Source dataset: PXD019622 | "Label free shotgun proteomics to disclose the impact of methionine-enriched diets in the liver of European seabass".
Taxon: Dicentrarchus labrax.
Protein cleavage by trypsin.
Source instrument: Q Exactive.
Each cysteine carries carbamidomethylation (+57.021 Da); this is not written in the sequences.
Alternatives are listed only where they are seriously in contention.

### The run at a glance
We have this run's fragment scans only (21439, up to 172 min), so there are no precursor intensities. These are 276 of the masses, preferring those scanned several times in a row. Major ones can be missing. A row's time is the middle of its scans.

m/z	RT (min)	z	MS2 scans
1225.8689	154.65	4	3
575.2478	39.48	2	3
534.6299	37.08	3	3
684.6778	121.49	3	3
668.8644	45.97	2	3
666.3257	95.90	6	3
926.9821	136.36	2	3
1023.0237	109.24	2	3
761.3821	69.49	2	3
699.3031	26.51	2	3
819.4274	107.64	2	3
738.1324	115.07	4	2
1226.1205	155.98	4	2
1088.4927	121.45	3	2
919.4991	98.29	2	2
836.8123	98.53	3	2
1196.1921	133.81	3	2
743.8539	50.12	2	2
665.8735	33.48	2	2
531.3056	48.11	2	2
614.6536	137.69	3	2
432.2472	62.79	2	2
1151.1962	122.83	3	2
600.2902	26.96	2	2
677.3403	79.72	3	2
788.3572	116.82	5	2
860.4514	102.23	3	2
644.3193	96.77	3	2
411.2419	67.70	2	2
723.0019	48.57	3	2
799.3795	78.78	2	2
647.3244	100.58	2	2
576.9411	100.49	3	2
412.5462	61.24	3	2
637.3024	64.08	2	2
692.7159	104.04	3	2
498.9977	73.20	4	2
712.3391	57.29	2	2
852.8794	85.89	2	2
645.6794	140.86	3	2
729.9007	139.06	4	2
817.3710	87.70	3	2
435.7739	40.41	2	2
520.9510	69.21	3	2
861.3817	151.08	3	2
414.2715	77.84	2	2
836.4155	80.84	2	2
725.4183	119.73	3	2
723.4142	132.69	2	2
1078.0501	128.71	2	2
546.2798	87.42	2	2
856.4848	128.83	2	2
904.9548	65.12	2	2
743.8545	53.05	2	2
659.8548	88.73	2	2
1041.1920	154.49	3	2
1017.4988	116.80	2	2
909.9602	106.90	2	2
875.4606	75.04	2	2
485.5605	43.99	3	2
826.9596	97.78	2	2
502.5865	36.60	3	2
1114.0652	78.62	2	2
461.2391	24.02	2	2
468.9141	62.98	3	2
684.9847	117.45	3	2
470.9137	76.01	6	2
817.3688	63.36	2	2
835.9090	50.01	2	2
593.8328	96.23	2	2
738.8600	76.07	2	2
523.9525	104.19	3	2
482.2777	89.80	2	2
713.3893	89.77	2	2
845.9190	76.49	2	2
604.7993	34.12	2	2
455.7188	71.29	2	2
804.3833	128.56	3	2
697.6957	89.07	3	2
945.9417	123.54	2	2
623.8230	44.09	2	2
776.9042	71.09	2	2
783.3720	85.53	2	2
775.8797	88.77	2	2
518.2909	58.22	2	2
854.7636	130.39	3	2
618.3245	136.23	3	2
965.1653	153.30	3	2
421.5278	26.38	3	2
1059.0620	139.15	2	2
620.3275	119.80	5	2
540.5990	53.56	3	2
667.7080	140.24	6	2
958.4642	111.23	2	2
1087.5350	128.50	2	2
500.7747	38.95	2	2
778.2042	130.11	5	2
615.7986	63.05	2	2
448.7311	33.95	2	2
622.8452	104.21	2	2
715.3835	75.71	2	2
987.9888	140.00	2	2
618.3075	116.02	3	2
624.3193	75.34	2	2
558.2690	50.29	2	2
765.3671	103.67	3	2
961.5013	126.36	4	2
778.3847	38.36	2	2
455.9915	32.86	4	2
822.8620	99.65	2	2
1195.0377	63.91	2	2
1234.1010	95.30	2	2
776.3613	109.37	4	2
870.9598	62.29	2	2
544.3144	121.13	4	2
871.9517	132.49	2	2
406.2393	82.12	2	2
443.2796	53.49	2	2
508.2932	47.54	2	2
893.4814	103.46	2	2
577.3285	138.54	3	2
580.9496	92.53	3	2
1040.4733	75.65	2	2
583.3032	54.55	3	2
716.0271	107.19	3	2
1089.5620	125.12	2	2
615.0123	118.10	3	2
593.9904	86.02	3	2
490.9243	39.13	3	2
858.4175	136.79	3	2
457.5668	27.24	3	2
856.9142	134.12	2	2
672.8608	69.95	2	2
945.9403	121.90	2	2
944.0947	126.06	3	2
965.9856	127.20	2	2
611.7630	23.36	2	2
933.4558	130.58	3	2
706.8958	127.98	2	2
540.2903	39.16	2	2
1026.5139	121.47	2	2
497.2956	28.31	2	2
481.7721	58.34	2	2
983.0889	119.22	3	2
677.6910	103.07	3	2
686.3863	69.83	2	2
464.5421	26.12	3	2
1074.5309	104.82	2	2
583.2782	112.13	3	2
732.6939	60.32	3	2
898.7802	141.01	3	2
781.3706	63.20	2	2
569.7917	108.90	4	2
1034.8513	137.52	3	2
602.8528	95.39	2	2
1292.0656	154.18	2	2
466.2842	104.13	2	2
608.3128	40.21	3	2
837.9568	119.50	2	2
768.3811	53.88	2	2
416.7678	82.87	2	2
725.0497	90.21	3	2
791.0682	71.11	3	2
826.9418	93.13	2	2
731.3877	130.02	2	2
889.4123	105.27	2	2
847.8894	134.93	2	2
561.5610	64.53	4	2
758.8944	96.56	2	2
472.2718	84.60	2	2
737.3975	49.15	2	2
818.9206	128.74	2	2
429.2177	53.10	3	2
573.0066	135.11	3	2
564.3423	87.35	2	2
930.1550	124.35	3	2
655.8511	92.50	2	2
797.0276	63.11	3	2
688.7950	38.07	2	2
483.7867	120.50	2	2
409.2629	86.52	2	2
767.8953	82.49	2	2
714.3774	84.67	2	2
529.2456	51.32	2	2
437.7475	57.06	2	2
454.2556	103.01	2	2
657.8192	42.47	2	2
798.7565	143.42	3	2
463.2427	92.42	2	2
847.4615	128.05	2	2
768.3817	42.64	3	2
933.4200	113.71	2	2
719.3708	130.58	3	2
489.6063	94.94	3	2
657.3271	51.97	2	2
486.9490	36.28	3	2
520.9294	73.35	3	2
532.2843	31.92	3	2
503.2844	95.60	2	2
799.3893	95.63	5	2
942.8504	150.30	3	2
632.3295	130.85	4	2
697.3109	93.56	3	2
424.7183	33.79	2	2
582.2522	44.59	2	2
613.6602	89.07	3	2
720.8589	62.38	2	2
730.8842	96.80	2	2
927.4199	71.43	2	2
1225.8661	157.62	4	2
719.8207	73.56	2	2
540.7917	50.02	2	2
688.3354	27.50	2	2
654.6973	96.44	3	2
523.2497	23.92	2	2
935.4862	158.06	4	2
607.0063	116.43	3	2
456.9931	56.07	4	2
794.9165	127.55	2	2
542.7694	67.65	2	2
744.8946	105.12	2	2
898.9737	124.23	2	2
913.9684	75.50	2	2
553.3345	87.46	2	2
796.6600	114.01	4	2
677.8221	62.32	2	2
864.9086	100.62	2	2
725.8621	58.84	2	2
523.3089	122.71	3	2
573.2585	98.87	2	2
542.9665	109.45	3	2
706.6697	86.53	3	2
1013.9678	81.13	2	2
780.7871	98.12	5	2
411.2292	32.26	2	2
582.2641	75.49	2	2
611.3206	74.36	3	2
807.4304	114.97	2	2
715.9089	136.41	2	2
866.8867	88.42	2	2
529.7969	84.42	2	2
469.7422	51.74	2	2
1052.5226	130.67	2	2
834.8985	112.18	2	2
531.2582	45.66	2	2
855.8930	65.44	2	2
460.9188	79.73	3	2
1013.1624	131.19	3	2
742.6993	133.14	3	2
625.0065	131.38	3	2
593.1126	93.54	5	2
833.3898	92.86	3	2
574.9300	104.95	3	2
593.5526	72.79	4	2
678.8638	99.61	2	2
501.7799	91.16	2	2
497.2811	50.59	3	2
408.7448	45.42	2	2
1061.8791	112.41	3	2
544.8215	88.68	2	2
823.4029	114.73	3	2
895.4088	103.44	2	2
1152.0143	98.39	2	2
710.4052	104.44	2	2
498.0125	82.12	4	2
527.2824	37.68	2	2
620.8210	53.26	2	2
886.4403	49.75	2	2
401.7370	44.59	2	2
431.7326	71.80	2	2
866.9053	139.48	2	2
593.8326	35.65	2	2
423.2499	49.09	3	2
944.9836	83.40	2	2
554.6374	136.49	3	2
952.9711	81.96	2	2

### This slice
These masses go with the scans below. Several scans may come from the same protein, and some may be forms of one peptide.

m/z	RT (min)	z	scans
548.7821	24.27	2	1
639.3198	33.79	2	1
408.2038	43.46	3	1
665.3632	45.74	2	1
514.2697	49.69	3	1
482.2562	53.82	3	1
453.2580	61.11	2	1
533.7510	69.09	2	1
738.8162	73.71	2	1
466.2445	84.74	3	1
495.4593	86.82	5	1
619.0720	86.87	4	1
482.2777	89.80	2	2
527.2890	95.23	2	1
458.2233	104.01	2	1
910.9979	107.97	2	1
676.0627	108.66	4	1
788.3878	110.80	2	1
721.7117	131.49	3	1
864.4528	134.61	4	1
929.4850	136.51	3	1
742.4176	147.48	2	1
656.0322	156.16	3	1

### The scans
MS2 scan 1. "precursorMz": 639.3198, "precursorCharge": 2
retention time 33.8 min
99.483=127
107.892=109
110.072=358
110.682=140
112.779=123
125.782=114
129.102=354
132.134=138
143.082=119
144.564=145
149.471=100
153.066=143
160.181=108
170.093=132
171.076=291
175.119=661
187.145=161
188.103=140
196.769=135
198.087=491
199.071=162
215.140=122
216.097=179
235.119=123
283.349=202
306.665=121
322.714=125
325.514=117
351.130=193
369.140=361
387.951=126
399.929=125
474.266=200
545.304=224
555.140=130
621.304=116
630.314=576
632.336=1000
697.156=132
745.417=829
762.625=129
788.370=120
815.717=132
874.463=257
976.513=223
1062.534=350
Assignments:
175.119,y1
474.266,y4
545.304,y5
632.336,y6
745.417,y7
874.463,y8
1062.534,y10
216.097,b2
198.087,b2-H2O
199.071,b2-NH3
188.103,a2
630.314,precursor-H2O²⁺
143.082,internal-AA
ID: QSSTEISAAVER
How sure: 0.99

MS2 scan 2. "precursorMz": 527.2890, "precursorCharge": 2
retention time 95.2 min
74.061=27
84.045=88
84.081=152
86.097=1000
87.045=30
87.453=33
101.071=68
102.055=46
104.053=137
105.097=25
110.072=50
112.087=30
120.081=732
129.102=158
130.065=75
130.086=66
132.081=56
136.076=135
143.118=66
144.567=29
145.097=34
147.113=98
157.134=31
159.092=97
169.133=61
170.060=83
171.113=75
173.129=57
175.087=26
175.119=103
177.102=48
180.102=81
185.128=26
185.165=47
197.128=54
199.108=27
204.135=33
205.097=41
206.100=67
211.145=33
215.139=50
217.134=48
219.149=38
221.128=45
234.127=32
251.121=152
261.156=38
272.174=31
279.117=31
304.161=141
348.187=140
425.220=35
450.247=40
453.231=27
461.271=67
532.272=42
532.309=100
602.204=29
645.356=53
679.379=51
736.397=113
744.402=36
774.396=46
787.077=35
Assignments:
147.113,y1
204.135,y2
261.156,y3
348.187,y4
461.271,y5
532.309,y6
679.379,y7
736.397,y8
171.113,b2
129.102,y1-H2O
130.086,y1-NH3
143.118,a2
157.134,internal-AI-CO
177.102,internal-GF-CO
185.128,internal-AI
205.097,internal-GF
84.081,K-NH3 immonium
86.097,L/I immonium
120.081,F immonium
ID: LGFGFAISGGK
How sure: 0.99

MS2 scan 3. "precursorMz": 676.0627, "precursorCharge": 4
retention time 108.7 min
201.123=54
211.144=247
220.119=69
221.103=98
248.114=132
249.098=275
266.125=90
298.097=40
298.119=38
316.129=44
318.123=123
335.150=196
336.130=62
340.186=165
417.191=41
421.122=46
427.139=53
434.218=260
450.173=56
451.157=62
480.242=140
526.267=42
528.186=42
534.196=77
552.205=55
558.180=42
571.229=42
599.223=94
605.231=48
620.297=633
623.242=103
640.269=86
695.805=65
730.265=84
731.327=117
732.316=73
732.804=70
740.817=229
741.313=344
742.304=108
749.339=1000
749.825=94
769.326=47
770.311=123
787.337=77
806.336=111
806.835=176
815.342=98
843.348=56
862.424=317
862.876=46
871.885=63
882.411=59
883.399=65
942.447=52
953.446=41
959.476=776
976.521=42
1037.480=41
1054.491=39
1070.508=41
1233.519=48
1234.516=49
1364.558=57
Assignments:
335.150,y2
434.218,y3
620.297,y4
749.339,y5
862.424,y6
959.476,y7
480.242,y7²⁺
266.125,b2
640.269,b6
787.337,b7
749.825,b13²⁺
815.342,b14²⁺
871.885,b15²⁺
318.123,y2-NH3
417.191,y3-NH3
731.327,y5-H2O
732.316,y5-NH3
942.447,y7-NH3
248.114,b2-H2O
249.098,b2-NH3
336.130,b3-NH3
450.173,b4-H2O
451.157,b4-NH3
552.205,b5-NH3
623.242,b6-NH3
769.326,b7-H2O
770.311,b7-NH3
882.411,b8-H2O
883.399,b8-NH3
953.446,b9-H2O
1054.491,b10-H2O
740.817,b13-H2O²⁺
741.313,b13-NH3²⁺
806.336,b14-H2O²⁺
806.835,b14-NH3²⁺
862.876,b15-H2O²⁺
211.144,internal-IP
298.097,internal-HC
298.119,internal-EW-H2O
316.129,internal-EW
340.186,internal-PIE
421.122,internal-CEM
427.139,internal-HCE
526.267,internal-PIEW
528.186,internal-THCE
558.180,internal-HCEM
ID: QHSDTAFIATHCEMIPIEWVCR
How sure: 0.99

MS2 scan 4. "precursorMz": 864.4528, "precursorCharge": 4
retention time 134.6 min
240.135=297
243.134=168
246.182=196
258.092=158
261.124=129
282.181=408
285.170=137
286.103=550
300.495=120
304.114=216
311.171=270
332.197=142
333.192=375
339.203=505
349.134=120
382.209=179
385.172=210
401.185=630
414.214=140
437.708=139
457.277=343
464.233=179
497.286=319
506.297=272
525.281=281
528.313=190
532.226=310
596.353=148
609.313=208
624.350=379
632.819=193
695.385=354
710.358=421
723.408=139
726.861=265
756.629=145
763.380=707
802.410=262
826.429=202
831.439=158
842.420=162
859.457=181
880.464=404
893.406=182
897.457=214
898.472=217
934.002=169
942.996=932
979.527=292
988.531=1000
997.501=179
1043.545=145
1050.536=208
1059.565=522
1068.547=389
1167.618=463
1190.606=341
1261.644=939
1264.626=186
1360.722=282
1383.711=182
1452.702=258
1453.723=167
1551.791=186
Assignments: no assignments
ID: no confident match

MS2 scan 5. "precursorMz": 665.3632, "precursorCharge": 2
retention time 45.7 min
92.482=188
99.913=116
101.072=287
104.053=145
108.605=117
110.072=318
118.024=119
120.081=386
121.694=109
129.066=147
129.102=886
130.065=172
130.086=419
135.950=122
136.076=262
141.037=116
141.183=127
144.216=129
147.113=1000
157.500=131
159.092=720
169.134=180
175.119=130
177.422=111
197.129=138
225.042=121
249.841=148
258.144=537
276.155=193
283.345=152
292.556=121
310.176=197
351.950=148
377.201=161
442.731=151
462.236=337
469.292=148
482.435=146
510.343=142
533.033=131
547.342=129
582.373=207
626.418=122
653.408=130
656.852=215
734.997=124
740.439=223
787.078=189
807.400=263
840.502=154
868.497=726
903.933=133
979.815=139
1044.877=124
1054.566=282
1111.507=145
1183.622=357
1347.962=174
Assignments:
147.113,y1
276.155,y2
462.236,y3
469.292,b4
582.373,b5
653.408,b6
740.439,b7
868.497,b8
1054.566,b9
1183.622,b10
129.102,y1-H2O
130.086,y1-NH3
258.144,y2-H2O
840.502,a8
656.852,precursor-NH3²⁺
101.072,Q immonium
159.092,W immonium
ID: RVVNLASQWEK
How sure: 0.90

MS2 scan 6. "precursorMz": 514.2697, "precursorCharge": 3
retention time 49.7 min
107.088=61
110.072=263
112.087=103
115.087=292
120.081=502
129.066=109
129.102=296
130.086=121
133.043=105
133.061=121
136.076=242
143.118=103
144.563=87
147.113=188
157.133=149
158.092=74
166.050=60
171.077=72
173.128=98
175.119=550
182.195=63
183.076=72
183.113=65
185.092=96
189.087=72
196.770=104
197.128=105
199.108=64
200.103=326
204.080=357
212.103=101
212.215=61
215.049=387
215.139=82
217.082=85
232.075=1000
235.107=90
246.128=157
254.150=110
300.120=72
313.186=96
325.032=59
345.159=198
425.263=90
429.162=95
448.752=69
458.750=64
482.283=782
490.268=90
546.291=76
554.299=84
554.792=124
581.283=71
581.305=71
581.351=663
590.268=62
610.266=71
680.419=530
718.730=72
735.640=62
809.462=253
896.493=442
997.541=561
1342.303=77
Assignments:
175.119,y1
425.263,y3
482.283,y4
581.351,y5
680.419,y6
809.462,y7
896.493,y8
448.752,y8²⁺
997.541,y9
232.075,b2
345.159,b3
158.092,y1-NH3
490.268,y9-H2O²⁺
554.299,y10-H2O²⁺
554.792,y10-NH3²⁺
204.080,a2
171.077,internal-TS-H2O
189.087,internal-TS
200.103,internal-AQ
217.082,internal-SE
313.186,internal-IAQ
110.072,H immonium
112.087,R-NH3 immonium
133.043,C(cam) immonium
ID: ACIAQTSEVVGHLR
How sure: 0.99

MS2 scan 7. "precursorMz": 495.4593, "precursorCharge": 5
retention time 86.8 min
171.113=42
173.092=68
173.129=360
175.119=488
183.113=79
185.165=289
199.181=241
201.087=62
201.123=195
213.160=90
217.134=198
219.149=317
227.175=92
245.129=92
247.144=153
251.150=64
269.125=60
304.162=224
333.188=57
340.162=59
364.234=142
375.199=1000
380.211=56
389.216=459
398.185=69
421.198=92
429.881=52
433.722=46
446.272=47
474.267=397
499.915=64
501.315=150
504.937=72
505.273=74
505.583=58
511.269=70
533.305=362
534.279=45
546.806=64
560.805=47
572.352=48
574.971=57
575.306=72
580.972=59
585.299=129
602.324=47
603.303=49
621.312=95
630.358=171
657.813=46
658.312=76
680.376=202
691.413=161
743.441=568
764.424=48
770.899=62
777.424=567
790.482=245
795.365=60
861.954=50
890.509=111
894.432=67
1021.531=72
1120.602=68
Assignments:
175.119,y1
304.162,y2
375.199,y3
474.267,y4
602.324,y5
227.175,b2
364.234,b3
1021.531,b9
511.269,b9²⁺
1120.602,b10
560.805,b10²⁺
770.899,b13²⁺
580.972,b15³⁺
585.299,y5-NH3
861.954,b15-H2O²⁺
199.181,a2
421.198,internal-PWH
534.279,internal-PWHI
621.312,internal-PWHIS
ID: LIHGLKDEDVPWHISMQVAER
How sure: 0.99

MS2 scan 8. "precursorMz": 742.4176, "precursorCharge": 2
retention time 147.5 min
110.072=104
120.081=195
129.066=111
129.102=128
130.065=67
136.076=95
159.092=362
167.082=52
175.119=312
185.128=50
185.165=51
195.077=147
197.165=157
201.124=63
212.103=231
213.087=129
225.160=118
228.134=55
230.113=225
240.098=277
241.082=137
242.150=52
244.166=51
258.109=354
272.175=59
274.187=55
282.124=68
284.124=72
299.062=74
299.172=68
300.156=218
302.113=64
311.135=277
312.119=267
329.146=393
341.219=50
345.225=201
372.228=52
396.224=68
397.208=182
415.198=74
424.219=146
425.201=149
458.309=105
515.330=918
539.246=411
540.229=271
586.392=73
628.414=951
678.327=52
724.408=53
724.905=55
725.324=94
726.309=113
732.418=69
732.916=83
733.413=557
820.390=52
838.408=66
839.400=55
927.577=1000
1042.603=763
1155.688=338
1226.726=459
Assignments:
175.119,y1
274.187,y2
345.225,y3
458.309,y4
515.330,y5
628.414,y6
927.577,y8
1042.603,y9
1155.688,y10
1226.726,y11
258.109,b2
329.146,b3
240.098,b2-H2O
241.082,b2-NH3
311.135,b3-H2O
312.119,b3-NH3
424.219,b4-H2O
425.201,b4-NH3
539.246,b5-H2O
540.229,b5-NH3
725.324,b6-H2O
726.309,b6-NH3
838.408,b7-H2O
839.400,b7-NH3
230.113,a2
733.413,precursor-H2O²⁺
185.128,internal-AL
242.150,internal-GLA
300.156,internal-ALD
302.113,internal-DW
341.219,internal-GLAV
415.198,internal-LDW
159.092,W immonium
ID: QEALDWLLGLAVR
How sure: 0.99

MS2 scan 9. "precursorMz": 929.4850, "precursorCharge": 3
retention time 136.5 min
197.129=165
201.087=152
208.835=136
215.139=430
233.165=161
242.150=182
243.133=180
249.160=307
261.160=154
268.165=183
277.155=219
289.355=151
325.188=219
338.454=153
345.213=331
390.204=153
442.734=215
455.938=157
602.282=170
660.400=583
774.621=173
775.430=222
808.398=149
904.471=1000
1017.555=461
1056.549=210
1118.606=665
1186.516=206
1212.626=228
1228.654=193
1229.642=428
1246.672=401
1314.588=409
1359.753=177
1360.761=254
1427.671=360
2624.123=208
Assignments:
660.400,y6
775.430,y7
904.471,y8
1017.555,y9
1118.606,y10
1246.672,y11
1359.753,y12
277.155,b2
1186.516,b10
1314.588,b11
1427.671,b12
1228.654,y11-H2O
1229.642,y11-NH3
249.160,a2
197.129,internal-TI-H2O
215.139,internal-TI
242.150,internal-QL
243.133,internal-IE
1360.761,y12 iso1
ID: YLAALHENCNQLIQTIEDTGTILR
How sure: 0.90

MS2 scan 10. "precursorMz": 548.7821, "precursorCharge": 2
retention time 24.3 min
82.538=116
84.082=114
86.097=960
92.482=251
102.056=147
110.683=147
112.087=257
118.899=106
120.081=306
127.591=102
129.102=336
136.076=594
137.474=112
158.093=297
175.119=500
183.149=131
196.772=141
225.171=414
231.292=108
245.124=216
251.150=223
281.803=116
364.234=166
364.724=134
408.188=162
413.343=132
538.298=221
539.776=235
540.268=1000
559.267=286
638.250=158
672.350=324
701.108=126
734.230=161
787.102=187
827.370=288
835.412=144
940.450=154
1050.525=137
Assignments:
175.119,y1
538.298,y4
827.370,y6
940.450,y7
559.267,b4
672.350,b5
835.412,b6
158.093,y1-NH3
245.124,y2-NH3
408.188,y3-NH3
539.776,precursor-H2O²⁺
540.268,precursor-NH3²⁺
86.097,L/I immonium
102.056,E immonium
112.087,R-NH3 immonium
136.076,Y immonium
ID: RICEIYSR
How sure: 0.99

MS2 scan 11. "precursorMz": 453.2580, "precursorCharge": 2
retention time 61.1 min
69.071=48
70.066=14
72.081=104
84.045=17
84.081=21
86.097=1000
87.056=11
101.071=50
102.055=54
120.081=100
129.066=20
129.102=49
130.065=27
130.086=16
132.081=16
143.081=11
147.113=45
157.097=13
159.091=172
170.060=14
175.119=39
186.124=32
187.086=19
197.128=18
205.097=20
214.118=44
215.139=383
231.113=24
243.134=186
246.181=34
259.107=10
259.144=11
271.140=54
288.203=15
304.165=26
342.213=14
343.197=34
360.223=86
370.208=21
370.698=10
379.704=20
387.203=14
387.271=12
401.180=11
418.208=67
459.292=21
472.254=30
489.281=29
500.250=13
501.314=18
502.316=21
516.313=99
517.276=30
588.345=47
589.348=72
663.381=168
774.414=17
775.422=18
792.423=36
Assignments:
147.113,y1
246.181,y2
360.223,y3
459.292,y4
516.313,y5
663.381,y6
792.423,y7
243.134,b2
129.102,y1-H2O
130.086,y1-NH3
342.213,y3-H2O
343.197,y3-NH3
774.414,y7-H2O
215.139,a2
157.097,internal-GV
186.124,internal-VN-CO
205.097,internal-FG
214.118,internal-VN
271.140,internal-GVN
304.165,internal-FGV
370.208,internal-GVNV
418.208,internal-FGVN
72.081,V immonium
84.045,E-H2O immonium
84.081,K-NH3 immonium
86.097,L/I immonium
87.056,N immonium
102.055,E immonium
120.081,F immonium
ID: IEFGVNVK
How sure: 0.99

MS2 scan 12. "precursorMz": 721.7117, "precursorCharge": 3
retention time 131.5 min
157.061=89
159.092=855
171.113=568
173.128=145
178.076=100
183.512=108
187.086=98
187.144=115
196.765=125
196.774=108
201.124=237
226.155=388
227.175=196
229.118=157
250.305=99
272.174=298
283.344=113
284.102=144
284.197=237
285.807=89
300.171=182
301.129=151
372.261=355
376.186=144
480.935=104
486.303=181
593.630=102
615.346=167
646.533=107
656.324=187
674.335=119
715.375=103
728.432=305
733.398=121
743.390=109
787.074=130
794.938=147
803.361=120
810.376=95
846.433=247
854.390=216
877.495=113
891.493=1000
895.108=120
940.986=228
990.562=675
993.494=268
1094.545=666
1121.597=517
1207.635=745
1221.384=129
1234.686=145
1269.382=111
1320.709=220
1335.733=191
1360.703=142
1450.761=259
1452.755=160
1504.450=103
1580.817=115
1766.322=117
Assignments:
372.261,y3
486.303,y4
615.346,y5
728.432,y6
891.493,y7
990.562,y8
1121.597,y9
1234.686,y10
1335.733,y11
1450.761,y12
171.113,b2
284.197,b3
810.376,b7-H2O
226.155,internal-PK
227.175,internal-II
272.174,internal-IW-CO
300.171,internal-IW
301.129,internal-WN
159.092,W immonium
ID: GIIWNEDTLMVYLENPKK
How sure: 0.99
Apparently also in the isolation window: GILSGTSDLLLTFDEAEVRK/3 at m/z 722.05, with y7 846.433, y8 993.494, y9 1094.545, y10 1207.635, y11 1320.709

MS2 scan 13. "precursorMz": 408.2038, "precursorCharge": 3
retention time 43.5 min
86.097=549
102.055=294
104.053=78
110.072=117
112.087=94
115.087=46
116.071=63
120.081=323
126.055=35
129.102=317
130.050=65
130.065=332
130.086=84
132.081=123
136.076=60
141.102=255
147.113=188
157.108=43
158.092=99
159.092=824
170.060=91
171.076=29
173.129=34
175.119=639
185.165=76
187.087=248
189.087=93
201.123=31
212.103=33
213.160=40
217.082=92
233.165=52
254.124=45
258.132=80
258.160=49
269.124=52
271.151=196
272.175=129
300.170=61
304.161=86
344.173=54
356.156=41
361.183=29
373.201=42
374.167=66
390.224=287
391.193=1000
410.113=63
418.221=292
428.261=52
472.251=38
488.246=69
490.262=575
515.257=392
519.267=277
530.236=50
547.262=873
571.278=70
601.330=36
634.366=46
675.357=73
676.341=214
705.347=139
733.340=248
Assignments:
175.119,y1
304.161,y2
391.193,y3
490.262,y4
676.341,y5
271.151,b2
418.221,b3
547.262,b4
733.340,b5
157.108,y1-H2O
158.092,y1-NH3
374.167,y3-NH3
472.251,y4-H2O
254.124,b2-NH3
530.236,b4-NH3
390.224,a3
519.267,a4
705.347,a5
189.087,internal-SE-CO
217.082,internal-SE
102.055,E immonium
112.087,R-NH3 immonium
120.081,F immonium
159.092,W immonium
ID: RNFEWVSER
How sure: 0.99

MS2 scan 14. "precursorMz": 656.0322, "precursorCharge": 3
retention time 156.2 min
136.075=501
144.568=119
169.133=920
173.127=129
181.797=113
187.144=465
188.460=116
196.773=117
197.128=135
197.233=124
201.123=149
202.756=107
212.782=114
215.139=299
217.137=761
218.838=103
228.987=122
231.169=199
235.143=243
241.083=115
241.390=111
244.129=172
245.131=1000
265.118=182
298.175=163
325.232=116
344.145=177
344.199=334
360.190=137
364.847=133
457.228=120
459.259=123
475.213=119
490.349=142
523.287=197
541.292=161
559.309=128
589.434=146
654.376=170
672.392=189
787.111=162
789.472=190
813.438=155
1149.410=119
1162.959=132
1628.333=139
Assignments:
231.169,y2
789.472,y7
245.131,b2
344.199,b3
217.137,a2
344.145,internal-IDD
457.228,internal-IDDL
136.075,Y immonium
ID: LMVYTIDDLIDKLTTLV
How sure: 0.90

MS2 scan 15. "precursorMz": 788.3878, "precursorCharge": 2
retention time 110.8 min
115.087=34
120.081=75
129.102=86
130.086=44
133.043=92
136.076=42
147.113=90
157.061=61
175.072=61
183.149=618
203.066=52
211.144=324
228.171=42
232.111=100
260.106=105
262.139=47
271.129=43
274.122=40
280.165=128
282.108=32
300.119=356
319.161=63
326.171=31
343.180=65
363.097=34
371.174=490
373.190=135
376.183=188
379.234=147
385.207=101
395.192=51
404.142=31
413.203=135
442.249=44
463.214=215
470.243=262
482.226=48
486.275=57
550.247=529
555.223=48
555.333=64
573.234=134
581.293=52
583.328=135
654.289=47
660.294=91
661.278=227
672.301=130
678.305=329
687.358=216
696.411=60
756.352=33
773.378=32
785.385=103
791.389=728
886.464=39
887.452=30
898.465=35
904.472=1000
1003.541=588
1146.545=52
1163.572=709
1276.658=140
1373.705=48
Assignments: no assignments
ID: not identified

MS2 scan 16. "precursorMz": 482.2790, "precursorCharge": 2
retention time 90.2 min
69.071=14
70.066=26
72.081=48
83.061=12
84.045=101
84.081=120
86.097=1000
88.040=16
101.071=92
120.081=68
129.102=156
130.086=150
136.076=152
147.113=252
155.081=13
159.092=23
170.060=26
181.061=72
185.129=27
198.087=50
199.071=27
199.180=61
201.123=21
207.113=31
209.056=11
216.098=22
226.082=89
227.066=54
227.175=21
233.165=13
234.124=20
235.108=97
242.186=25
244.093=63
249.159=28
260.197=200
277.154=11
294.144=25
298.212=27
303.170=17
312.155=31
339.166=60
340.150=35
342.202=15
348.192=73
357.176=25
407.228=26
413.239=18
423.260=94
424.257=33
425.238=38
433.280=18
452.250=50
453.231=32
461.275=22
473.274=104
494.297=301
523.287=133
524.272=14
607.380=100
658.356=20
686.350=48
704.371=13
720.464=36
Assignments:
147.113,y1
260.197,y2
423.260,y3
494.297,y4
607.380,y5
720.464,y6
244.093,b2
357.176,b3
129.102,y1-H2O
130.086,y1-NH3
242.186,y2-H2O
226.082,b2-H2O
227.066,b2-NH3
339.166,b3-H2O
340.150,b3-NH3
452.250,b4-H2O
453.231,b4-NH3
523.287,b5-H2O
524.272,b5-NH3
686.350,b6-H2O
101.071,a1
216.098,a2
473.274,precursor-H2O²⁺
185.129,internal-IA
199.180,internal-LI-CO
207.113,internal-AY-CO
227.175,internal-LI
235.108,internal-AY
249.159,internal-YL-CO
277.154,internal-YL
298.212,internal-LIA
342.202,internal-DLI
348.192,internal-IAY
413.239,internal-DLIA
461.275,internal-LIAY
84.045,Q-NH3 immonium
84.081,K-NH3 immonium
86.097,L/I immonium
88.040,D immonium
136.076,Y immonium
ID: QDLIAYLK
How sure: 0.99

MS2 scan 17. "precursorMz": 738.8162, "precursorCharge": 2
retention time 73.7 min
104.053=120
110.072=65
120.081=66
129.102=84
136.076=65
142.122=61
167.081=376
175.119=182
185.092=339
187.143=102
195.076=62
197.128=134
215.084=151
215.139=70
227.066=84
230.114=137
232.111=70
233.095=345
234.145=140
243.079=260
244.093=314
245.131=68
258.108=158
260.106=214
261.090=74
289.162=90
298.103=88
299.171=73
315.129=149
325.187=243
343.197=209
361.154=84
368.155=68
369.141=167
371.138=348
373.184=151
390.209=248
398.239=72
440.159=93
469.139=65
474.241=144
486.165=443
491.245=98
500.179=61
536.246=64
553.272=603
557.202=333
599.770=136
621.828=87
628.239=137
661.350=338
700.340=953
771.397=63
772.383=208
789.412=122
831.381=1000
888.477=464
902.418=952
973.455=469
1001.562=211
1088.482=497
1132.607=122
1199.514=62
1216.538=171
Assignments:
175.119,y1
289.162,y2
390.209,y3
553.272,y4
700.340,y5
831.381,y6
902.418,y7
973.455,y8
1088.482,y9
1216.538,y10
261.090,b2
373.184,y3-NH3
536.246,y4-NH3
1199.514,y10-NH3
599.770,y10-H2O²⁺
243.079,b2-H2O
371.138,b3-H2O
486.165,b4-H2O
557.202,b5-H2O
628.239,b6-H2O
233.095,a2
361.154,a3
232.111,internal-MQ-CO
244.093,internal-QD
258.108,internal-DAA
260.106,internal-MQ
315.129,internal-QDA
104.053,M immonium
120.081,F immonium
136.076,Y immonium
ID: EMQDAAMFYTNR
How sure: 0.99
Apparently also in the isolation window: LTQMIVQGLQESK/2 at m/z 737.90, with b2 215.139, y2 234.145, b3 343.197, b4 474.241, y4 491.245, y6 661.350, y7 789.412, y8 888.477, y9 1001.562, y10 1132.607

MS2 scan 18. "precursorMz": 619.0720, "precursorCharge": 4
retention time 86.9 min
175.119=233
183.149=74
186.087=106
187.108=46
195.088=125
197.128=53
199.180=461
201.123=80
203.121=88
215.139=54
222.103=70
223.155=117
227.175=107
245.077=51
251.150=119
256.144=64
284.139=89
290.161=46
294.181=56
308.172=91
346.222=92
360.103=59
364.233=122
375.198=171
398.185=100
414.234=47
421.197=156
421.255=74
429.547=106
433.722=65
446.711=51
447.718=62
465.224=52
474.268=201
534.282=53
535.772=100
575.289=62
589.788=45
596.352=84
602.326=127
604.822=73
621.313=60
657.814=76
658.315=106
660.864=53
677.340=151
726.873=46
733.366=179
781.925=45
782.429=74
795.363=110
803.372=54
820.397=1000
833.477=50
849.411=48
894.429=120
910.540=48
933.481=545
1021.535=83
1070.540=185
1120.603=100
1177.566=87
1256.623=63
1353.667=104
The same neutral mass as scan 7, at another charge and at about the same time. The peaks in common include that scan's b2, b3, b9, b10, y1, y3, y4 and y5.
Assignments:
175.119,y1
375.198,y3
474.268,y4
602.326,y5
733.366,y6
820.397,y7
933.481,y8
1070.540,y9
535.772,y9²⁺
1256.623,y10
1353.667,y11
677.340,y11²⁺
726.873,y12²⁺
227.175,b2
364.233,b3
421.255,b4
1021.535,b9
1120.603,b10
803.372,y7-NH3
346.222,b3-H2O
199.180,a2
195.088,internal-HG
197.128,internal-VP
201.123,internal-IS
223.155,internal-IH-CO
245.077,internal-DE
251.150,internal-IH
256.144,internal-PW-CO
284.139,internal-PW
308.172,internal-IHG
360.103,internal-DED
414.234,internal-GLKD
421.197,internal-PWH
534.282,internal-PWHI
621.313,internal-PWHIS
ID: LIHGLKDEDVPWHISMQVAER
How sure: 0.99

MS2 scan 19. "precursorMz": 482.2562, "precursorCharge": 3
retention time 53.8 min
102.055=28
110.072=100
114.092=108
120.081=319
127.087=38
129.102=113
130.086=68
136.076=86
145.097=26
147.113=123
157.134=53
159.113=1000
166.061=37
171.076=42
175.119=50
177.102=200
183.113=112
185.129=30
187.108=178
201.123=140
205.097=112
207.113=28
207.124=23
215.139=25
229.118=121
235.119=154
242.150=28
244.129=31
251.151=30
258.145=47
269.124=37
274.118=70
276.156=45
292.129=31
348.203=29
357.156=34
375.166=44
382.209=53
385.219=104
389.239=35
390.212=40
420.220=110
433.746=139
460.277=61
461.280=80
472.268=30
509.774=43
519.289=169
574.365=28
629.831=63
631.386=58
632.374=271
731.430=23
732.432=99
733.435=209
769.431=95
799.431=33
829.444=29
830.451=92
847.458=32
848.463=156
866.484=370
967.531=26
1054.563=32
Assignments:
175.119,y1
420.220,y4
519.289,y5
632.374,y6
769.431,y7
385.219,y7²⁺
866.484,y8
433.746,y8²⁺
967.531,y9
1054.563,y10
629.831,y12²⁺
187.108,b2
244.129,b3
159.113,a2
177.102,internal-GF-CO
205.097,internal-GF
207.124,internal-PH-CO
235.119,internal-PH
251.151,internal-HL
258.145,internal-VSA
274.118,internal-GFS-H2O
292.129,internal-GFS
348.203,internal-PHL
110.072,H immonium
120.081,F immonium
ID: SVGFSTPHLVSASR
How sure: 0.99

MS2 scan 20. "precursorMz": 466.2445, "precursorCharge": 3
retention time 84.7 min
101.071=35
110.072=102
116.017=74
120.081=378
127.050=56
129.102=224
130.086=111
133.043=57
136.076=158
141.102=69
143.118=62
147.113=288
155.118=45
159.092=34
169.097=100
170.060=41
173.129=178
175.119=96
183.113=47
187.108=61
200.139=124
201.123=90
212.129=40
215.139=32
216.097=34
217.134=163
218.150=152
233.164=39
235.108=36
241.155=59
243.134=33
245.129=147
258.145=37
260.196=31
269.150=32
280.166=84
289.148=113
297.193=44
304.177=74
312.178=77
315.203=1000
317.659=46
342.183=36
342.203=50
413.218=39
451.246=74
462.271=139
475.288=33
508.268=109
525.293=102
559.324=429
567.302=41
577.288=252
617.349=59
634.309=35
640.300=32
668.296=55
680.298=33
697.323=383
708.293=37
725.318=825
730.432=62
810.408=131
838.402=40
Assignments:
147.113,y1
218.150,y2
315.203,y3
462.271,y4
559.324,y5
280.166,y5²⁺
304.177,b2
451.246,b3
508.268,b4
668.296,b5
725.318,b6
838.402,b7
129.102,y1-H2O
130.086,y1-NH3
200.139,y2-H2O
201.123,y2-NH3
297.193,y3-H2O
708.293,b6-NH3
640.300,a5
697.323,a6
810.408,a7
141.102,internal-PA-CO
169.097,internal-PA
217.134,internal-PF-CO
245.129,internal-PF
342.183,internal-PFP
413.218,internal-PFPA
120.081,F immonium
133.043,C(cam) immonium
ID: RFFGCGLPFPAK
How sure: 0.99

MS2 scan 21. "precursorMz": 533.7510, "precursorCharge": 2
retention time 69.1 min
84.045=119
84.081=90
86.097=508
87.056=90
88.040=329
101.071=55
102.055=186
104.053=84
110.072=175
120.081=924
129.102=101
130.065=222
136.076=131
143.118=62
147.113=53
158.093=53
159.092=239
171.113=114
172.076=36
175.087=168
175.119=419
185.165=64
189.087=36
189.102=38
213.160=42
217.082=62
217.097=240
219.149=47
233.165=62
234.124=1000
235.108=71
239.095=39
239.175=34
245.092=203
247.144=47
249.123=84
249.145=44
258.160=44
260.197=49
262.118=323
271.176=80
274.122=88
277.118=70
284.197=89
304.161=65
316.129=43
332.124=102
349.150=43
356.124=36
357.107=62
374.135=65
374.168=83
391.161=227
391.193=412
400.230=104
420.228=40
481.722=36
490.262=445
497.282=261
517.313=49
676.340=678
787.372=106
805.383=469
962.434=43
Against scan 13, the neutral mass is about 156.10 Da lighter. Shared peaks include that scan's y1, y2, y3, y4 and y5. Shifted by that mass: that scan's b3 to 262.118 (b2 here), b4 to 391.161 (b3 here).
Assignments:
175.119,y1
304.161,y2
391.193,y3
490.262,y4
676.340,y5
805.383,y6
262.118,b2
391.161,b3
158.093,y1-NH3
374.168,y3-NH3
787.372,y6-H2O
245.092,b2-NH3
374.135,b3-NH3
87.056,a1
234.124,a2
189.087,internal-SE-CO
217.082,internal-SE
249.123,internal-FE-CO
277.118,internal-FE
316.129,internal-EW
84.045,E-H2O immonium
102.055,E immonium
120.081,F immonium
159.092,W immonium
ID: NFEWVSER
How sure: 0.99

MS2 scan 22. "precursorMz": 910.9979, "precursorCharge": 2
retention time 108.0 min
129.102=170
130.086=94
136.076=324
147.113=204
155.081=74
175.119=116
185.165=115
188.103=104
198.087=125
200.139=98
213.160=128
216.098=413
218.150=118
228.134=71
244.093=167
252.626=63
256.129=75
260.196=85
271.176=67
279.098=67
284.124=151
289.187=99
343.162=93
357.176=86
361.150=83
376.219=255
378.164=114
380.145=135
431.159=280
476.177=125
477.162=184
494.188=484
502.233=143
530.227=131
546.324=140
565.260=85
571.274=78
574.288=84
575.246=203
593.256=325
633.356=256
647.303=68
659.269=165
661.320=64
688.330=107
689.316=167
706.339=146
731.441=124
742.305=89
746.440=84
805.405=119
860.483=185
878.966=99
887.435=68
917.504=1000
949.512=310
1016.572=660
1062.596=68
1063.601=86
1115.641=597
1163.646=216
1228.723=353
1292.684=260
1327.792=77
Assignments:
147.113,y1
218.150,y2
289.187,y3
376.219,y4
546.324,y6
633.356,y7
746.440,y8
860.483,y10
917.504,y11
1016.572,y12
1115.641,y13
1228.723,y14
1327.792,y15
216.098,b2
494.188,b4
593.256,b5
706.339,b6
805.405,b7
129.102,y1-H2O
130.086,y1-NH3
200.139,y2-H2O
271.176,y3-H2O
198.087,b2-H2O
361.150,b3-H2O
476.177,b4-H2O
477.162,b4-NH3
575.246,b5-H2O
688.330,b6-H2O
689.316,b6-NH3
188.103,a2
565.260,a5
185.165,internal-VI-CO
213.160,internal-VI
228.134,internal-GGI
279.098,internal-YD
378.164,internal-YDV
380.145,internal-TYD
136.076,Y immonium
ID: NTYDVIVVGGGISGLSAAK
How sure: 0.90

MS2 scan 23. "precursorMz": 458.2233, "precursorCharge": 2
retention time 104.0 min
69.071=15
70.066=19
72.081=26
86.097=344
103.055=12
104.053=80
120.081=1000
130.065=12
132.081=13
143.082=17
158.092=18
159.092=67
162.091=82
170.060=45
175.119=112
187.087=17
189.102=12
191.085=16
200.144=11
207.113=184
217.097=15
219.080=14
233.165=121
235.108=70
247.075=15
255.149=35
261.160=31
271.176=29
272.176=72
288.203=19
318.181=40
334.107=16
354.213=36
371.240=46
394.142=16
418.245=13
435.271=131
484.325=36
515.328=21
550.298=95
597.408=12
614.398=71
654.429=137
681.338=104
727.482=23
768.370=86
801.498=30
Assignments:
175.119,y1
288.203,y2
435.271,y3
550.298,y4
681.338,y5
768.370,y6
235.108,b2
158.092,y1-NH3
271.176,y2-NH3
418.245,y3-NH3
217.097,b2-H2O
207.113,a2
191.085,internal-SM-CO
219.080,internal-SM
233.165,internal-FL-CO
247.075,internal-MD
261.160,internal-FL
334.107,internal-SMD
394.142,internal-MDF
86.097,L/I immonium
104.053,M immonium
120.081,F immonium
ID: FSMDFLR
How sure: 0.99

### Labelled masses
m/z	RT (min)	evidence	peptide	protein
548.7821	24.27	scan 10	RICEIYSR	mao
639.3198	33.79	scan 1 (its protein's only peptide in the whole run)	QSSTEISAAVER	prrc2a (rests on one peptide)
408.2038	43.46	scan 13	RNFEWVSER	paics
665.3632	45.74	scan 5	RVVNLASQWEK	Coiled-coil domain-containing protein 22 (A0A8C4HKE9)
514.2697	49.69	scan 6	ACIAQTSEVVGHLR	CCDC58
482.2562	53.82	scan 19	SVGFSTPHLVSASR	Arsenite methyltransferase (A0A8C4E4D1)
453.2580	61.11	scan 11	IEFGVNVK	paics
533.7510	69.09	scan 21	NFEWVSER	paics
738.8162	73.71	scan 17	EMQDAAMFYTNR	cap1
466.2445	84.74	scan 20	RFFGCGLPFPAK	Arsenite methyltransferase (A0A8C4E4D1)
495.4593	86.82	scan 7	LIHGLKDEDVPWHISMQVAER	Palmitoyl-protein thioesterase ABHD10, mitochondrial (A0A8P4KE15)
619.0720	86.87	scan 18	LIHGLKDEDVPWHISMQVAER	Palmitoyl-protein thioesterase ABHD10, mitochondrial (A0A8P4KE15)
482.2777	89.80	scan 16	QDLIAYLK	Cytochrome c domain-containing protein (A0A8P4GSW3)
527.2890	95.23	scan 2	LGFGFAISGGK	tjp3
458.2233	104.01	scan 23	FSMDFLR	Palmitoyl-protein thioesterase ABHD10, mitochondrial (A0A8P4KE15)
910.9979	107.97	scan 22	NTYDVIVVGGGISGLSAAK	mao
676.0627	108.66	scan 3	QHSDTAFIATHCEMIPIEWVCR	paics
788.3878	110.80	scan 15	unassigned	-
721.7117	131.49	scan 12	GIIWNEDTLMVYLENPKK	a variant or close relative of Cytochrome c domain-containing protein (A0A8P4GSW3)
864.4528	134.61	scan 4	unassigned	-
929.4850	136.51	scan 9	YLAALHENCNQLIQTIEDTGTILR	Coiled-coil domain-containing protein 22 (A0A8C4HKE9)
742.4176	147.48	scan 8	QEALDWLLGLAVR	rtraf
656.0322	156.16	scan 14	LMVYTIDDLIDKLTTLV	Palmitoyl-protein thioesterase ABHD10, mitochondrial (A0A8P4KE15)

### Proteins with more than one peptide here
- Scans 3, 11, 13 and 21: 4 peptides of PurE domain-containing protein (paics, A0A8C4F1X2). These scans cover residues 680-701, 792-799 and 847-855 of its 1025 residues.
- Scans 5 and 9: 2 peptides of Coiled-coil domain-containing protein 22 (A0A8C4HKE9). These scans cover residues 450-460 and 596-619 of its 664 residues.
- Scans 7, 14, 18 and 23: 3 peptides of Palmitoyl-protein thioesterase ABHD10, mitochondrial (A0A8P4KE15). These scans cover residues 226-232, 252-272 and 298-314 of its 314 residues.
- Scans 10 and 22: 2 peptides of Amine oxidase (mao, A0A8P4KMH3). These scans cover residues 6-24 and 366-373 of its 524 residues.
- Scans 12 and 16: 2 peptides of Cytochrome c domain-containing protein (LOC127352478, A0A8P4GSW3) or of its close relatives.
- Scans 19 and 20: 2 peptides of Arsenite methyltransferase (zgc:153372, A0A8C4E4D1). These scans cover residues 57-68 and 222-235 of its 361 residues.